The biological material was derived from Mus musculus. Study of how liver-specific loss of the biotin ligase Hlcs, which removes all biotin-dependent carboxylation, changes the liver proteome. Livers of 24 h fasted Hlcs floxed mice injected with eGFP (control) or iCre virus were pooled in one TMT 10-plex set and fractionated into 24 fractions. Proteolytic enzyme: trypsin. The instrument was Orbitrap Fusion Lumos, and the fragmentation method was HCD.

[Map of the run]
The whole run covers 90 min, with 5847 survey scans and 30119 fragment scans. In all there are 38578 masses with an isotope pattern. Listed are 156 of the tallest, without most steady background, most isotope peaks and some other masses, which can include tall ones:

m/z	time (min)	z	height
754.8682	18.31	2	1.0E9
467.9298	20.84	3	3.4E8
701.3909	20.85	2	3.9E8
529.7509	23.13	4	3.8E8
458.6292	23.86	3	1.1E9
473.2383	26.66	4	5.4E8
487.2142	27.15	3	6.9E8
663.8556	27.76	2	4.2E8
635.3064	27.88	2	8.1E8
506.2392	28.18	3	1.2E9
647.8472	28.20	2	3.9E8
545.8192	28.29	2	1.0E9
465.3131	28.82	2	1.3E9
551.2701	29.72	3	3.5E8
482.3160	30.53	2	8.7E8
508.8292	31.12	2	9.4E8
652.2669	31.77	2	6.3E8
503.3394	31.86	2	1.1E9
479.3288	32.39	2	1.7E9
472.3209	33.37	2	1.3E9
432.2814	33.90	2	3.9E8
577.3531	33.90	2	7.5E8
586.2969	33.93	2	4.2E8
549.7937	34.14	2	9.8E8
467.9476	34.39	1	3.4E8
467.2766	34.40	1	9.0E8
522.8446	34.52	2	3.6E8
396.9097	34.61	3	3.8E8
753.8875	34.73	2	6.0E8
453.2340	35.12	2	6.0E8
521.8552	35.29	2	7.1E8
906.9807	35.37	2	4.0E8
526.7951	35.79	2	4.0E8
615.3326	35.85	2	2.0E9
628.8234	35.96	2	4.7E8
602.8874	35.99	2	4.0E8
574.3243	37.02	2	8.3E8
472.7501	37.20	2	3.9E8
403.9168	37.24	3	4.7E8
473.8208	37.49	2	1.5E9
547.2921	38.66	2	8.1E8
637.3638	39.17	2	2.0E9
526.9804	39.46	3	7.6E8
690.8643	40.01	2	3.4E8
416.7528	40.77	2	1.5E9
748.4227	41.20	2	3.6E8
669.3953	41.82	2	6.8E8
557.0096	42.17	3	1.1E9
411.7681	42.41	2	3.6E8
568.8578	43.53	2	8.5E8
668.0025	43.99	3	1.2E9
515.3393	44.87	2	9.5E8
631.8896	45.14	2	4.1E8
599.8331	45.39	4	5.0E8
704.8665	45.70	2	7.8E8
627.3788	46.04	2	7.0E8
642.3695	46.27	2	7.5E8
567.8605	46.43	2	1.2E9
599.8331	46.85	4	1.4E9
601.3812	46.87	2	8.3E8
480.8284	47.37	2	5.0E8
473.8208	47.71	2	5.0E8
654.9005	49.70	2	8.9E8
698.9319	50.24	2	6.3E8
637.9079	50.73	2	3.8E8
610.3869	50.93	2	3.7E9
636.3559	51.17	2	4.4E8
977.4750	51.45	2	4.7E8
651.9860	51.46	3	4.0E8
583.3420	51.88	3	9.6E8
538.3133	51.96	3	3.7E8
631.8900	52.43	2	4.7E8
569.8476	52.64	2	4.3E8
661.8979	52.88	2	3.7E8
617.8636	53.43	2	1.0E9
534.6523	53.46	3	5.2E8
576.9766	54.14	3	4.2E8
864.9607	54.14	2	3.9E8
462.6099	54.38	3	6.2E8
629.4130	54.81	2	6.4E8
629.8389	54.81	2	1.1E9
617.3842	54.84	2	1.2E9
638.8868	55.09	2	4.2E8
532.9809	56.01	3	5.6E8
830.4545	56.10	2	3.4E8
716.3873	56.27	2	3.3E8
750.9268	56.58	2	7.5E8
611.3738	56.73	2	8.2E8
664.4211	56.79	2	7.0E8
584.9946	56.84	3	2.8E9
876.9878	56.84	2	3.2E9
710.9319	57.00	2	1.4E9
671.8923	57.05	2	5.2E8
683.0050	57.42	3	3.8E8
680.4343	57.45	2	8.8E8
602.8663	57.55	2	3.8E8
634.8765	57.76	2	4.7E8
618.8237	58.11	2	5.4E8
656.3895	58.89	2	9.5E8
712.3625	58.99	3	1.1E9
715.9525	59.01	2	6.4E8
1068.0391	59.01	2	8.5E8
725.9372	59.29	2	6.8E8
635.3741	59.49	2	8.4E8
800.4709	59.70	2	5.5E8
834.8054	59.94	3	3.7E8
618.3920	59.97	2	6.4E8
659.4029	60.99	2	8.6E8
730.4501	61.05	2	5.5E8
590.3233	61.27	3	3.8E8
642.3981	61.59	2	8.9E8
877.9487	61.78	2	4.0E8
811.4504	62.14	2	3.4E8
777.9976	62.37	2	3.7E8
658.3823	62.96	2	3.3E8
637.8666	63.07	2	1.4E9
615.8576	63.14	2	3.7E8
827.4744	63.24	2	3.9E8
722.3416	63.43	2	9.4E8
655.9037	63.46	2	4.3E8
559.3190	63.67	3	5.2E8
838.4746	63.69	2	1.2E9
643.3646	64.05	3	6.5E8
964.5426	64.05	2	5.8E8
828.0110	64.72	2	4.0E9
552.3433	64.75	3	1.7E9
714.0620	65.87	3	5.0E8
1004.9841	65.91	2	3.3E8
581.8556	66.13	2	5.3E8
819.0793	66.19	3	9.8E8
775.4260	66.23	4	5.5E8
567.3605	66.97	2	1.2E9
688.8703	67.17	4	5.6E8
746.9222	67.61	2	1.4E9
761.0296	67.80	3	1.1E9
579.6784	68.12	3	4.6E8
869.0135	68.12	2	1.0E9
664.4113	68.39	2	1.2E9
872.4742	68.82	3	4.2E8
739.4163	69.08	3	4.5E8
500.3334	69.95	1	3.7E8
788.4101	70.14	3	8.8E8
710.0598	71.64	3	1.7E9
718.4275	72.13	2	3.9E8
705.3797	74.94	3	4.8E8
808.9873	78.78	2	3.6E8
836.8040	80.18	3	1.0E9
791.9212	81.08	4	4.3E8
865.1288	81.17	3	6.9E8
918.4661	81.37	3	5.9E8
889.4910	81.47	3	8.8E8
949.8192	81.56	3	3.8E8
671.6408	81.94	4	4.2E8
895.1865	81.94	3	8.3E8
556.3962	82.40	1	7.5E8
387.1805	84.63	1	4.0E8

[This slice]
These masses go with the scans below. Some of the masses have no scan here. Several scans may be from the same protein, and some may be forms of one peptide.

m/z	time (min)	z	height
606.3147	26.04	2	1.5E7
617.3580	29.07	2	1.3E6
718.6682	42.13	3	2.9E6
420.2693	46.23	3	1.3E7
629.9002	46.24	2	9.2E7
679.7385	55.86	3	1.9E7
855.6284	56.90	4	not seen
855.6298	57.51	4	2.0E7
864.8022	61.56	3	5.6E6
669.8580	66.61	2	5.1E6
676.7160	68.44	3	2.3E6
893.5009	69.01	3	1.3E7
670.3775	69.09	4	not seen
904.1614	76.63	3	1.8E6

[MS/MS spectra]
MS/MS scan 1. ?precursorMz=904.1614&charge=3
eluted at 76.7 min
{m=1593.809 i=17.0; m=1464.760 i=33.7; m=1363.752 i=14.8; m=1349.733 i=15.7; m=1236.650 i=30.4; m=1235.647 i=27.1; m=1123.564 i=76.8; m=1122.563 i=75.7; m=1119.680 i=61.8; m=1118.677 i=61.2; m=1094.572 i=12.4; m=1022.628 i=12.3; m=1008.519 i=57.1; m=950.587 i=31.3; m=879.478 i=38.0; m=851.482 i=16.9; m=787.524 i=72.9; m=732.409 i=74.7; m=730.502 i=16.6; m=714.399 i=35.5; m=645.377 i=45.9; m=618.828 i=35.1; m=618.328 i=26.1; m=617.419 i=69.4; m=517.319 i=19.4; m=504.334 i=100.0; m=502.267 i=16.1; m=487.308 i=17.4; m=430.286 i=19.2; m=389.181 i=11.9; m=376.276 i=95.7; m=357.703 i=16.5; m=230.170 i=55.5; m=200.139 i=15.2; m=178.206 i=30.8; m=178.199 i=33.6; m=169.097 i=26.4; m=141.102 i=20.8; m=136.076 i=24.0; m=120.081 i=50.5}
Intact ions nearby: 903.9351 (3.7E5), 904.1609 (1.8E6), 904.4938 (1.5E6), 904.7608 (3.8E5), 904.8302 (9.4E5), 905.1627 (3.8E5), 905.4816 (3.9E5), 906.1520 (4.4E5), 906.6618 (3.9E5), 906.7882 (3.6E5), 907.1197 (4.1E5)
What each peak is:
ion	m/z
y1	376.28
y2	504.33
y3	617.42
y4	730.50
y5	787.52
y6	950.59
y8	1118.68
b2	430.29
b3	517.32
b4	645.38
b5	732.41
b6	879.48
b7	1008.52
b8	1122.56
b9	1235.65
y2-NH3	487.31
b5-H2O	714.40
a6	851.48
a8	1094.57
internal-PA-CO	141.10
internal-PA	169.10
internal-PAYG	389.18
internal-PAYGL	502.27
imm(F)	120.08
imm(Y)	136.08
cleaved tag	230.17
y8 isotope	1119.68
b8 isotope	1123.56
b9 isotope	1236.65
Best candidate: [TMT6plex]-SLSQSFENLLDEPAYGLIQK[TMT6plex] (almost certain)
Protein: TBC1 domain family member 15 (Tbc1d15, Q9CXF4)

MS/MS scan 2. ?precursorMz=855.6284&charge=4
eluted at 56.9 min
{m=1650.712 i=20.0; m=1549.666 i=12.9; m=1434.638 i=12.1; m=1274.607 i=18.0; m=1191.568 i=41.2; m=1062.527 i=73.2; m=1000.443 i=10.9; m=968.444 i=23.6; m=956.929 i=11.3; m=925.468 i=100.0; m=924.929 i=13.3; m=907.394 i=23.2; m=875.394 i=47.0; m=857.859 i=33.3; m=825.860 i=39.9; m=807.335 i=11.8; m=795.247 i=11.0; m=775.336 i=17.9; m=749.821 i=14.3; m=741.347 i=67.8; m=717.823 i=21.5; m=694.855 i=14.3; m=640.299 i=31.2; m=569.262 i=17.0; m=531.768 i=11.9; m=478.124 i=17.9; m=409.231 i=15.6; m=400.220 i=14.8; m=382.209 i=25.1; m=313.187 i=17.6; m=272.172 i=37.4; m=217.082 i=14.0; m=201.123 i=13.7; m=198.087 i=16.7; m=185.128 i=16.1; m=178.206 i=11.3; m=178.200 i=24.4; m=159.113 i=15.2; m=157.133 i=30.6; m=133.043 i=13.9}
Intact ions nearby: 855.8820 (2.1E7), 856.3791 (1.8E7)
What each peak is:
ion	m/z
y2	272.17
y3	409.23
y4	569.26
y5	640.30
y6	741.35
y8	925.47
y9	1062.53
y9++	531.77
y10	1191.57
y12++	749.82
y13++	807.34
y14++	857.86
y15++	907.39
y16++	956.93
y17++	1000.44
b2	185.13
b3	313.19
b4	400.22
y11-CH4SO	1274.61
y12-CH4SO	1434.64
y12-CH4SO++	717.82
y13-CH4SO	1549.67
y13-CH4SO++	775.34
y14-CH4SO	1650.71
y14-CH4SO++	825.86
y15-CH4SO++	875.39
y16-CH4SO++	924.93
y17-CH4SO++	968.44
b4-H2O	382.21
a2	157.13
internal-SL	201.12
internal-TD	217.08
internal-C[Carbamidomethyl]SDD	478.12
imm(C(cam))	133.04
Best candidate: AIQSLTDTC[Carbamidomethyl]SDDLSVVTDC[Carbamidomethyl]M[Oxidation]EHALTAC[Carbamidomethyl]HPR (almost certain)
Protein: Retinol dehydrogenase 7 (Rdh7, O88451)

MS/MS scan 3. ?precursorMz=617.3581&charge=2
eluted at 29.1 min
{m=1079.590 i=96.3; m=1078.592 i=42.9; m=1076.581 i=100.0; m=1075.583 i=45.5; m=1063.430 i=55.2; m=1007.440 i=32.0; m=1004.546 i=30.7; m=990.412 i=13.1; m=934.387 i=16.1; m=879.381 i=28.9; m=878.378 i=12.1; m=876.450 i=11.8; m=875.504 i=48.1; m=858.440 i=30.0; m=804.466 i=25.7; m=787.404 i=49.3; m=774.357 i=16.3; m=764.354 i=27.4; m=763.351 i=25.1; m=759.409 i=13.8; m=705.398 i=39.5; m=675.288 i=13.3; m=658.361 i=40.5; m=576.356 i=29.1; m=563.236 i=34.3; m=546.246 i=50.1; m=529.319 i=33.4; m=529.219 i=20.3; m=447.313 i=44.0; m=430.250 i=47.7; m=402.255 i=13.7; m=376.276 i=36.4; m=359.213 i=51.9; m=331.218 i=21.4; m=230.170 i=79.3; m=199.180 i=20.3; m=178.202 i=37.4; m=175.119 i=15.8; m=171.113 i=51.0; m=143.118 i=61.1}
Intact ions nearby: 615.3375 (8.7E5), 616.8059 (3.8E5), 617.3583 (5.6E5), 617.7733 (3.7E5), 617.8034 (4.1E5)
What each peak is:
ion	m/z
y1	376.28
y2	447.31
y3	576.36
y4	705.40
y5	804.47
y6	875.50
b1	359.21
b2	430.25
b3	529.32
b4	658.36
b5	787.40
b6	858.44
a1	331.22
a2	402.26
a5	759.41
cleaved tag	230.17
Best candidate: [TMT6plex]-EAVEEAK[TMT6plex] (almost certain)
Protein: Transmembrane protein 102 (Tmem102, Q3UPR7)

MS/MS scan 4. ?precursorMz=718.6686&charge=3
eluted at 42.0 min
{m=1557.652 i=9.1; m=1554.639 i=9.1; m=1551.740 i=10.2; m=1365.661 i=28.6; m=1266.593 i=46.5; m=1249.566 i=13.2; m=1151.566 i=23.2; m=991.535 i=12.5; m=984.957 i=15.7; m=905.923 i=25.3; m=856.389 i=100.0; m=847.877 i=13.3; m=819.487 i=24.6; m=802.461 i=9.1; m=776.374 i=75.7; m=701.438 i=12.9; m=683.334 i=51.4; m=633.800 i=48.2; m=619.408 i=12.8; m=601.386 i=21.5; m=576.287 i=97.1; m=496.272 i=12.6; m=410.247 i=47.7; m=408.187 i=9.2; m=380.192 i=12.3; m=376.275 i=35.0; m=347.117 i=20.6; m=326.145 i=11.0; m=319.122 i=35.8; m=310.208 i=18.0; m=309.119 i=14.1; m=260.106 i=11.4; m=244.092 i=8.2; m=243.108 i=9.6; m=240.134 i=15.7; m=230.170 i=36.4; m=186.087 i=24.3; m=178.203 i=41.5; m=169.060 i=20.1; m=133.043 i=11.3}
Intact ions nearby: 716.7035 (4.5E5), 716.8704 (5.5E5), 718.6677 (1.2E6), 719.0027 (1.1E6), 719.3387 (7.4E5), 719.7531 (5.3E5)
What each peak is:
ion	m/z
y1	376.28
y3	619.41
y3++	310.21
y5	819.49
y5++	410.25
y7	991.54
y7++	496.27
y8	1151.57
y8++	576.29
y9	1266.59
y9++	633.80
y10	1365.66
y10++	683.33
y11	1551.74
y11++	776.37
y12++	856.39
y13++	905.92
y15++	984.96
b2	186.09
b3	243.11
y5-NH3	802.46
y9-NH3	1249.57
y12-NH3++	847.88
b2-NH3	169.06
b4-H2O	326.15
internal-GDA	244.09
internal-VC[Carbamidomethyl]	260.11
internal-C[Carbamidomethyl]W-CO	319.12
internal-C[Carbamidomethyl]W	347.12
imm(C(cam))	133.04
cleaved tag	230.17
Best candidate: GQGTVC[Carbamidomethyl]WVDC[Carbamidomethyl]GDAESRK[TMT6plex] (almost certain)
Protein: Protein disulfide-isomerase A5 (Pdia5, Q921X9)

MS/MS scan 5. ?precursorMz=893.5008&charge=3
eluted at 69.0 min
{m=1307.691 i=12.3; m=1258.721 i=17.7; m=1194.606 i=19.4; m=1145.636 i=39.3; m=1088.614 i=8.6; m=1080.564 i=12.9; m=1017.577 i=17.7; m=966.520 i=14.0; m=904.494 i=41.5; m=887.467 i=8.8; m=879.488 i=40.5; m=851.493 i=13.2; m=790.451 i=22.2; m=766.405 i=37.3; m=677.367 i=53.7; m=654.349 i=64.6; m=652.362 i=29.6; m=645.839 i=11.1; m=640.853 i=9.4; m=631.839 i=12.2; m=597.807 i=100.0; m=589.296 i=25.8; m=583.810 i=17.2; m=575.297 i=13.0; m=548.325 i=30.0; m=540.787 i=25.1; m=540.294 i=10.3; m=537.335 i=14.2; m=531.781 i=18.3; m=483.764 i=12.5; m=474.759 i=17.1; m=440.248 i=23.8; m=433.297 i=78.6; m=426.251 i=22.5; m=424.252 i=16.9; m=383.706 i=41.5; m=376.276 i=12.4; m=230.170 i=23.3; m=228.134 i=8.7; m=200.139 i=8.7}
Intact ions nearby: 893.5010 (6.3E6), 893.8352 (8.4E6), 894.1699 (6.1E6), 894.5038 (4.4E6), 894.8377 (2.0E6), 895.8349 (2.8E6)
What each peak is:
ion	m/z
y1	376.28
y2	433.30
y3	548.33
y4	677.37
y5	790.45
y6	904.49
y7	1017.58
y8	1088.61
y9	1145.64
y10	1258.72
b2	424.25
b3	537.34
b4	652.36
b5	766.41
b5++	383.71
b6	879.49
b6++	440.25
b7	966.52
b7++	483.76
b8	1080.56
b8++	540.79
b9	1194.61
b9++	597.81
b10	1307.69
b10++	654.35
y6-NH3	887.47
b7-H2O++	474.76
b8-H2O++	531.78
b9-NH3++	589.30
b10-NH3++	645.84
a6	851.49
internal-NI-CO	200.14
internal-NI	228.13
cleaved tag	230.17
Best candidate: [TMT6plex]-GHLDNISNNLLIGAINIEN[Deamidated]GK[TMT6plex] (almost certain)
Protein: Aconitate hydratase, mitochondrial (Aco2, Q99KI0)

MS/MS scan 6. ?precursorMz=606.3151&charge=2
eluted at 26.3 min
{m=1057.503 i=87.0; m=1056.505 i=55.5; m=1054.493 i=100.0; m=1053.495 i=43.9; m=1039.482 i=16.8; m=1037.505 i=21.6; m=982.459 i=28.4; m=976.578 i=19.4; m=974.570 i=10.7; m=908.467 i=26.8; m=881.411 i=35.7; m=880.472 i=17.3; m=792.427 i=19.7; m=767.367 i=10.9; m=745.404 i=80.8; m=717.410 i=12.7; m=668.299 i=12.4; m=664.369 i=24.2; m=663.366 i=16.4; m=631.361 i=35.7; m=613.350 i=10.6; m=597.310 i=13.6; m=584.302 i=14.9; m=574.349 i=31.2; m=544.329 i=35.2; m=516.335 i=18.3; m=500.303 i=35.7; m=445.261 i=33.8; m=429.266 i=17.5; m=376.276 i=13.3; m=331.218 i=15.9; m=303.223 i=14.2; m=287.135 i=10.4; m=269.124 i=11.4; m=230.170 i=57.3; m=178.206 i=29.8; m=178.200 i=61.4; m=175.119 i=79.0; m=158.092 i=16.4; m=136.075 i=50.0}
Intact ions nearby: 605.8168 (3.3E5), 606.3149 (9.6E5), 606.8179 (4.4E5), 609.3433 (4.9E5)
What each peak is:
ion	m/z
y1	175.12
y5	668.30
y6	767.37
y7	881.41
b1	331.22
b2	445.26
b3	544.33
b4	631.36
b5	745.40
b6	908.47
b7	1037.51
y1-NH3	158.09
y2-NH3	287.14
b4-H2O	613.35
a1	303.22
a3	516.34
a5	717.41
a6	880.47
p-H2O++	597.31
imm(Y)	136.08
cleaved tag	230.17
Best candidate: [TMT6plex]-TNVSNYER (almost certain)
Protein: Retinol dehydrogenase 7 (Rdh7, O88451)

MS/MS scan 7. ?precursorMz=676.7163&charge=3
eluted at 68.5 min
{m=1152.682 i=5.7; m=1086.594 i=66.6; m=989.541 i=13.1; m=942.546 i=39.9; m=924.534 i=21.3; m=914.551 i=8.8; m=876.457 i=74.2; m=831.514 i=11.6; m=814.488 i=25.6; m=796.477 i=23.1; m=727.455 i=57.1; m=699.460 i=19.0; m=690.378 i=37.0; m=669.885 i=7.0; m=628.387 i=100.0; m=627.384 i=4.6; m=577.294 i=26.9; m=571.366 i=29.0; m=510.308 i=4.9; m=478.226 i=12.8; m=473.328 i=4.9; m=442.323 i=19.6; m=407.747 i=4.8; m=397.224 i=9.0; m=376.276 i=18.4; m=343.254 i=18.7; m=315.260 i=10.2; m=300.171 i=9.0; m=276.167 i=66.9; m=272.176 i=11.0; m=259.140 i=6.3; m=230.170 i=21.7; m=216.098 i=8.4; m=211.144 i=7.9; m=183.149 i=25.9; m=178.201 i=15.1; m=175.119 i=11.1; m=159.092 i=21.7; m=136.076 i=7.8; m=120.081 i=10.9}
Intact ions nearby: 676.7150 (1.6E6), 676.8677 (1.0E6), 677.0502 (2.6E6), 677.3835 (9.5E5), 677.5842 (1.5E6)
What each peak is:
ion	m/z
y1	175.12
y2	276.17
y4	478.23
y5	577.29
y6	690.38
y7	876.46
y8	989.54
y9	1086.59
b1	343.25
b2	442.32
b3	571.37
b4	628.39
b5	727.46
b6	814.49
b7	942.55
b9	1152.68
y2-NH3	259.14
b6-H2O	796.48
b7-H2O	924.53
a1	315.26
a5	699.46
a7	914.55
internal-PI-CO	183.15
internal-PI	211.14
internal-SQ	216.10
internal-IW-CO	272.18
internal-IW	300.17
internal-PIW	397.22
internal-PIWL	510.31
imm(W)	159.09
cleaved tag	230.17
Best candidate: [TMT6plex]-IVEGVSQPIWLVSDTR (almost certain)
Protein: Phosphomevalonate kinase (Pmvk, Q9D1G2)

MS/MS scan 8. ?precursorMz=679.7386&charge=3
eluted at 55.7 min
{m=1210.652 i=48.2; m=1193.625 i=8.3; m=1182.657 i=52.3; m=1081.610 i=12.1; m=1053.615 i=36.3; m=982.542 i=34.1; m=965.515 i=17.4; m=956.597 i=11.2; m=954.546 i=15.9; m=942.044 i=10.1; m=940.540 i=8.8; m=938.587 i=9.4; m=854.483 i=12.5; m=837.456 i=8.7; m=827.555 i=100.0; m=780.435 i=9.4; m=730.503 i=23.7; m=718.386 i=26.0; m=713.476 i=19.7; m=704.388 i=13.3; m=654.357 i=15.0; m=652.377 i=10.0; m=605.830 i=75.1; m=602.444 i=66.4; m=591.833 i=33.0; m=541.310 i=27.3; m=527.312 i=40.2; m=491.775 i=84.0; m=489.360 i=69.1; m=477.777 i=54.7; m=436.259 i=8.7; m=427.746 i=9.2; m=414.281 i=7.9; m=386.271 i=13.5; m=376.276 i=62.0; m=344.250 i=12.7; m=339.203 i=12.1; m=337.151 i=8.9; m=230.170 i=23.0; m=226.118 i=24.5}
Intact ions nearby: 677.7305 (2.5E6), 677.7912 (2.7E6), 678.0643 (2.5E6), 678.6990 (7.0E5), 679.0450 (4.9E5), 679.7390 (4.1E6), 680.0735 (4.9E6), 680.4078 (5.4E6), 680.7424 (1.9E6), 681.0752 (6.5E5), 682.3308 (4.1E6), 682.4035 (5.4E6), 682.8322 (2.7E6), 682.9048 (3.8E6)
What each peak is:
ion	m/z
y1	376.28
y2	489.36
y3	602.44
y4	730.50
y5	827.56
y5++	414.28
y6	956.60
b1	386.27
b5	854.48
b5++	427.75
b6	982.54
b6++	491.78
b7	1081.61
b7++	541.31
b8	1210.65
b8++	605.83
b9++	654.36
b10++	718.39
y4-NH3	713.48
y6-H2O	938.59
b3-NH3	652.38
b4-NH3	780.44
b5-NH3	837.46
b6-NH3	965.52
b8-NH3	1193.63
a6	954.55
a7	1053.62
a8	1182.66
internal-PQ	226.12
internal-PQL	339.20
cleaved tag	230.17
Best candidate: [TMT6plex]-RPWQGQVEPQLLK[TMT6plex] (almost certain)
Protein: Galactose-1-phosphate uridylyltransferase (Galt, Q03249)

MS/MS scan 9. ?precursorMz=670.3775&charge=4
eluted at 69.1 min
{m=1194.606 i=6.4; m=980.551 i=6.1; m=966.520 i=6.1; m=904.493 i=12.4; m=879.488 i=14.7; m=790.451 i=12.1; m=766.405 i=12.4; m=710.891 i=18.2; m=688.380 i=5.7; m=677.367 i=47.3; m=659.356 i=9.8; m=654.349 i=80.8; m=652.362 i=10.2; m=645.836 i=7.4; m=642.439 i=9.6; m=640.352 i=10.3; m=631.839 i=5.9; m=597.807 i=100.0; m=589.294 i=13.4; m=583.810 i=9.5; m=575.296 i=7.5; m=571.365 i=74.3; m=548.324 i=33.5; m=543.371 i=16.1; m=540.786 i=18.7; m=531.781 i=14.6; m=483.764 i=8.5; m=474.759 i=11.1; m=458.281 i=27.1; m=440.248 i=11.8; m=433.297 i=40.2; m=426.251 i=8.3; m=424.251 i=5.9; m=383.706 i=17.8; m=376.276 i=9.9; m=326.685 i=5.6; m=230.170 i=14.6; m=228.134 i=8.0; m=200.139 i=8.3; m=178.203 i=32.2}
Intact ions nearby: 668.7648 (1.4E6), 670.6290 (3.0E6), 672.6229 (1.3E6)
The same neutral mass as scan 5, at another charge and at about the same time. The peaks in common include that scan's b9++, b10++, y1, y2, y3, y4, y5 and y6.
What each peak is:
ion	m/z
y1	376.28
y2	433.30
y3	548.32
y4	677.37
y5	790.45
y6	904.49
b2	424.25
b4	652.36
b4++	326.69
b5	766.41
b5++	383.71
b6	879.49
b6++	440.25
b7	966.52
b7++	483.76
b8++	540.79
b9	1194.61
b9++	597.81
b10++	654.35
b11++	710.89
y4-H2O	659.36
b7-H2O++	474.76
b8-H2O++	531.78
b9-NH3++	589.29
b10-NH3++	645.84
internal-NI-CO	200.14
internal-NI	228.13
cleaved tag	230.17
Best candidate: [TMT6plex]-GHLDNISNNLLIGAINIEN[Deamidated]GK[TMT6plex] (almost certain)
Protein: Aconitate hydratase, mitochondrial (Aco2, Q99KI0)

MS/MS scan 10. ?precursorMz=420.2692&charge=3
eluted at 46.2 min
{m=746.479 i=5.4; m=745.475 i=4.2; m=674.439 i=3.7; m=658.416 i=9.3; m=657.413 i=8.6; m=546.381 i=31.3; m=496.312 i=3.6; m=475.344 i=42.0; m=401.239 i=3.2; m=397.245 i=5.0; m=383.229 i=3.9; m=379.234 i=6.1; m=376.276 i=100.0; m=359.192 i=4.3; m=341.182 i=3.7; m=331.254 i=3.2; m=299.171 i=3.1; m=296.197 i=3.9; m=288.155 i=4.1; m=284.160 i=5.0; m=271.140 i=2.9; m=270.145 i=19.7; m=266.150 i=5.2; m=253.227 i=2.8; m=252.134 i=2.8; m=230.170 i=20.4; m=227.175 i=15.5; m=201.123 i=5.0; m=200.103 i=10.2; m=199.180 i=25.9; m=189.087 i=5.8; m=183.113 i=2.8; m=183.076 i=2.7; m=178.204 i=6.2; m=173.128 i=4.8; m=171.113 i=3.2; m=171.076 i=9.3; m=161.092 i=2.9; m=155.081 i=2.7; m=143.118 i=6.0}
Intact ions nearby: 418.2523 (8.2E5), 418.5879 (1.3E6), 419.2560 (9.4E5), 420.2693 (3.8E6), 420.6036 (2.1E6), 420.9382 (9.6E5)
What each peak is:
ion	m/z
y1	376.28
y2	475.34
y3	546.38
y4	674.44
y5	745.48
b2	227.18
y4-NH3	657.41
b3-H2O	296.20
b4-H2O	397.25
b5-H2O	496.31
a2	199.18
internal-VA-CO	143.12
internal-ST-CO	161.09
internal-ST-H2O	171.08
internal-VA	171.11
internal-LS-CO	173.13
internal-LS-H2O	183.11
internal-ST	189.09
internal-AQ	200.10
internal-LS	201.12
internal-STV-H2O	270.15
internal-AQA	271.14
internal-STV	288.16
internal-VAQ	299.17
internal-STVA	359.19
internal-LSTV	401.24
cleaved tag	230.17
Best candidate: LLSTVAQAVK[TMT6plex] (almost certain)
Protein: Protein disulfide-isomerase A5 (Pdia5, Q921X9)

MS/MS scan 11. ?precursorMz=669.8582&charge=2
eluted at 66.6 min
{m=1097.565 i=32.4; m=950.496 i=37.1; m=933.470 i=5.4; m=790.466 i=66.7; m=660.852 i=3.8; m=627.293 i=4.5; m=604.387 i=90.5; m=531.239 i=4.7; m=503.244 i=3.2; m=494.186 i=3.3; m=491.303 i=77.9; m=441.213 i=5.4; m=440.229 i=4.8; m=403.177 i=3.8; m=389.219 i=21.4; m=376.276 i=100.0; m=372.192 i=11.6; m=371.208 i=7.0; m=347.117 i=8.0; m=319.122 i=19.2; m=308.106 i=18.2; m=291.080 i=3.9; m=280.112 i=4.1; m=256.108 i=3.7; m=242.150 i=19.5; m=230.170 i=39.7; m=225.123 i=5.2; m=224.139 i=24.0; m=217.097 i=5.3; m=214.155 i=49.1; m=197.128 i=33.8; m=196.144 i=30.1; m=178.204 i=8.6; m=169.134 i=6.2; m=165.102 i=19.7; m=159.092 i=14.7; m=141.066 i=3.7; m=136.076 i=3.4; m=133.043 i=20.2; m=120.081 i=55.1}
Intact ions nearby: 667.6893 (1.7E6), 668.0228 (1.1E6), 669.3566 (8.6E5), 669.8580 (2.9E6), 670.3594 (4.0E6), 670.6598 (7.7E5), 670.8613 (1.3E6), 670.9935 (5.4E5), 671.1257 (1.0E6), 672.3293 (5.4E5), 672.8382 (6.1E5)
What each peak is:
ion	m/z
y1	376.28
y2	491.30
y3	604.39
y4	790.47
y5	950.50
y6	1097.57
b2	242.15
b3	389.22
y5-NH3	933.47
b2-H2O	224.14
b2-NH3	225.12
b3-H2O	371.21
b3-NH3	372.19
b4-H2O	531.24
a2	214.16
p-H2O++	660.85
internal-FC[Carbamidomethyl]-CO	280.11
internal-FC[Carbamidomethyl]	308.11
internal-C[Carbamidomethyl]W-CO	319.12
internal-C[Carbamidomethyl]W	347.12
internal-FC[Carbamidomethyl]W	494.19
imm(F)	120.08
imm(C(cam))	133.04
imm(W)	159.09
cleaved tag	230.17
Best candidate: QLFC[Carbamidomethyl]WIDK[TMT6plex] (about even) or QLFC[Carbamidomethyl]WLDK[TMT6plex] (about even)
The sequence fits with Ile and with Leu.
Protein: Phosphatidylinositol transfer protein alpha isoform (Pitpna, P53810) (or a close relative)

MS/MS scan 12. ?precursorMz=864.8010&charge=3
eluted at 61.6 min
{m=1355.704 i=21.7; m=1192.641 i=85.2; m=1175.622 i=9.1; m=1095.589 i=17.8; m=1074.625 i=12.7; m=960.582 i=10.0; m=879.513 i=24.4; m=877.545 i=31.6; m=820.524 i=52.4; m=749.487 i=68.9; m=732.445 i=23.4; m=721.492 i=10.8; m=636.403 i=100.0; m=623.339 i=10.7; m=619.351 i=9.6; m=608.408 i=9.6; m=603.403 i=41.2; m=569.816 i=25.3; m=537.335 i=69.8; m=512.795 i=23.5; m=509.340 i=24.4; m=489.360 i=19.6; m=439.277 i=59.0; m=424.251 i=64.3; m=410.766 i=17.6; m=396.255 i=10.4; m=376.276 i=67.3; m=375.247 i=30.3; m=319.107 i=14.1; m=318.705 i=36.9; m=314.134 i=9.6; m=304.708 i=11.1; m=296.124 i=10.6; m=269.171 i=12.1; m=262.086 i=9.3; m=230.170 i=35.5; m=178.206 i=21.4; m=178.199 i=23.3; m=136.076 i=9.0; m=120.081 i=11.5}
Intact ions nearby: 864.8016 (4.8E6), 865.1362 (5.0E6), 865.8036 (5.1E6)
What each peak is:
ion	m/z
y1	376.28
y2	489.36
y3	603.40
y4	732.45
y5	879.51
y7	1095.59
y8	1192.64
y9	1355.70
b2	424.25
b3	537.34
b3++	269.17
b4	636.40
b4++	318.71
b5	749.49
b5++	375.25
b6	820.52
b6++	410.77
b7	877.55
b7++	439.28
b8++	512.80
b9++	569.82
b10++	619.35
y8-NH3	1175.62
b8-CH4SO	960.58
b9-CH4SO	1074.63
a2	396.26
a3	509.34
a4	608.41
a5	721.49
internal-M[Oxidation]N	262.09
internal-PSE-H2O	296.12
internal-PSE	314.13
internal-GM[Oxidation]N	319.11
imm(F)	120.08
imm(Y)	136.08
cleaved tag	230.17
Best candidate: [TMT6plex]-GHIVLAGM[Oxidation]NVYPSEFENIK[TMT6plex] (almost certain)
Protein: Protein disulfide-isomerase A5 (Pdia5, Q921X9)

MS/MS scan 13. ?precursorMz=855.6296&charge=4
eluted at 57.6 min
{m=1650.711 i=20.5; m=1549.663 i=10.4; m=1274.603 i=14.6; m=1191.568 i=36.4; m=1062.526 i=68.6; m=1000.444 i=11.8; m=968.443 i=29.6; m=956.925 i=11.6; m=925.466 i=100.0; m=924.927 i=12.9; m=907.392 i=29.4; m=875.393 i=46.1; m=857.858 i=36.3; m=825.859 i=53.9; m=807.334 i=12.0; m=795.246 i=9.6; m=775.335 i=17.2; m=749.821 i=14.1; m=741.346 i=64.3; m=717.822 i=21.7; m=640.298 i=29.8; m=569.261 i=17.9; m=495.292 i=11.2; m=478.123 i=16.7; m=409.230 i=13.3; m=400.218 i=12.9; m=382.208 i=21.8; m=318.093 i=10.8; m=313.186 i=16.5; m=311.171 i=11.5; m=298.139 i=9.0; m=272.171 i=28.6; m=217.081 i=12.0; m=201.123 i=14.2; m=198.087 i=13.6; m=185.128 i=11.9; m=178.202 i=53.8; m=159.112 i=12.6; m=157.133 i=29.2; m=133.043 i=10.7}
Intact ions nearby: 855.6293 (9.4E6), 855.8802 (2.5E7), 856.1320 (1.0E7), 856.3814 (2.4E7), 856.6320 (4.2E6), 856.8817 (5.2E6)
The same precursor as scan 2. Recurring here: scan 2's y9, y10, y12++, y13++, y14++, y15++, y16++ and y17++.
What each peak is:
ion	m/z
y2	272.17
y3	409.23
y4	569.26
y5	640.30
y6	741.35
y8	925.47
y9	1062.53
y10	1191.57
y12++	749.82
y13++	807.33
y14++	857.86
y15++	907.39
y16++	956.93
y17++	1000.44
b2	185.13
b3	313.19
b4	400.22
y11-CH4SO	1274.60
y12-CH4SO++	717.82
y13-CH4SO	1549.66
y13-CH4SO++	775.34
y14-CH4SO	1650.71
y14-CH4SO++	825.86
y15-CH4SO++	875.39
y16-CH4SO++	924.93
y17-CH4SO++	968.44
b4-H2O	382.21
b5-H2O	495.29
a2	157.13
internal-SL	201.12
internal-TD	217.08
internal-SDD	318.09
internal-C[Carbamidomethyl]SDD	478.12
imm(C(cam))	133.04
Best candidate: AIQSLTDTC[Carbamidomethyl]SDDLSVVTDC[Carbamidomethyl]M[Oxidation]EHALTAC[Carbamidomethyl]HPR (almost certain)
Protein: Retinol dehydrogenase 7 (Rdh7, O88451)

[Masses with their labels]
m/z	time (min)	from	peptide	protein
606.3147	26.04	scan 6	[TMT6plex]-TNVSNYER	Rdh7
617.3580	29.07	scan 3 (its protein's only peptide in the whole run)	[TMT6plex]-EAVEEAK[TMT6plex]	Tmem102 (rests on one peptide)
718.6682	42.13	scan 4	GQGTVC[Carbamidomethyl]WVDC[Carbamidomethyl]GDAESRK[TMT6plex]	Pdia5
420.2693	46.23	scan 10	LLSTVAQAVK[TMT6plex]	Pdia5
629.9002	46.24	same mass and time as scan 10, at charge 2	LLSTVAQAVK[TMT6plex]	Pdia5
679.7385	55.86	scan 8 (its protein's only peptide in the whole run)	[TMT6plex]-RPWQGQVEPQLLK[TMT6plex]	Galt (rests on one peptide)
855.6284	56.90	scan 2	AIQSLTDTC[Carbamidomethyl]SDDLSVVTDC[Carbamidomethyl]M[Oxidation]EHALTAC[Carbamidomethyl]HPR	Rdh7
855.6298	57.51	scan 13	AIQSLTDTC[Carbamidomethyl]SDDLSVVTDC[Carbamidomethyl]M[Oxidation]EHALTAC[Carbamidomethyl]HPR	Rdh7
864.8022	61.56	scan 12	[TMT6plex]-GHIVLAGM[Oxidation]NVYPSEFENIK[TMT6plex]	Pdia5
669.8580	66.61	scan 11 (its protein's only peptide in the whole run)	QLFC[Carbamidomethyl]WIDK[TMT6plex] (I or L uncertain)	Pitpna (or a close relative) (rests on one peptide)
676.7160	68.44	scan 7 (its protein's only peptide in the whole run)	[TMT6plex]-IVEGVSQPIWLVSDTR	Pmvk (rests on one peptide)
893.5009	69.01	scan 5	[TMT6plex]-GHLDNISNNLLIGAINIEN[Deamidated]GK[TMT6plex]	Aco2
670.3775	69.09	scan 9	[TMT6plex]-GHLDNISNNLLIGAINIEN[Deamidated]GK[TMT6plex]	Aco2
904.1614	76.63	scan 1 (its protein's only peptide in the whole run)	[TMT6plex]-SLSQSFENLLDEPAYGLIQK[TMT6plex]	Tbc1d15 (rests on one peptide)

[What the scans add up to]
- Scans 2, 6 and 13: 2 peptides of Retinol dehydrogenase 7 (Rdh7, O88451). These scans cover residues 210-217 and 248-277 of its 316 residues.
- Scans 4, 10 and 12: 3 peptides of Protein disulfide-isomerase A5 (Pdia5, Q921X9). These scans cover residues 64-90 and 199-217 of its 517 residues.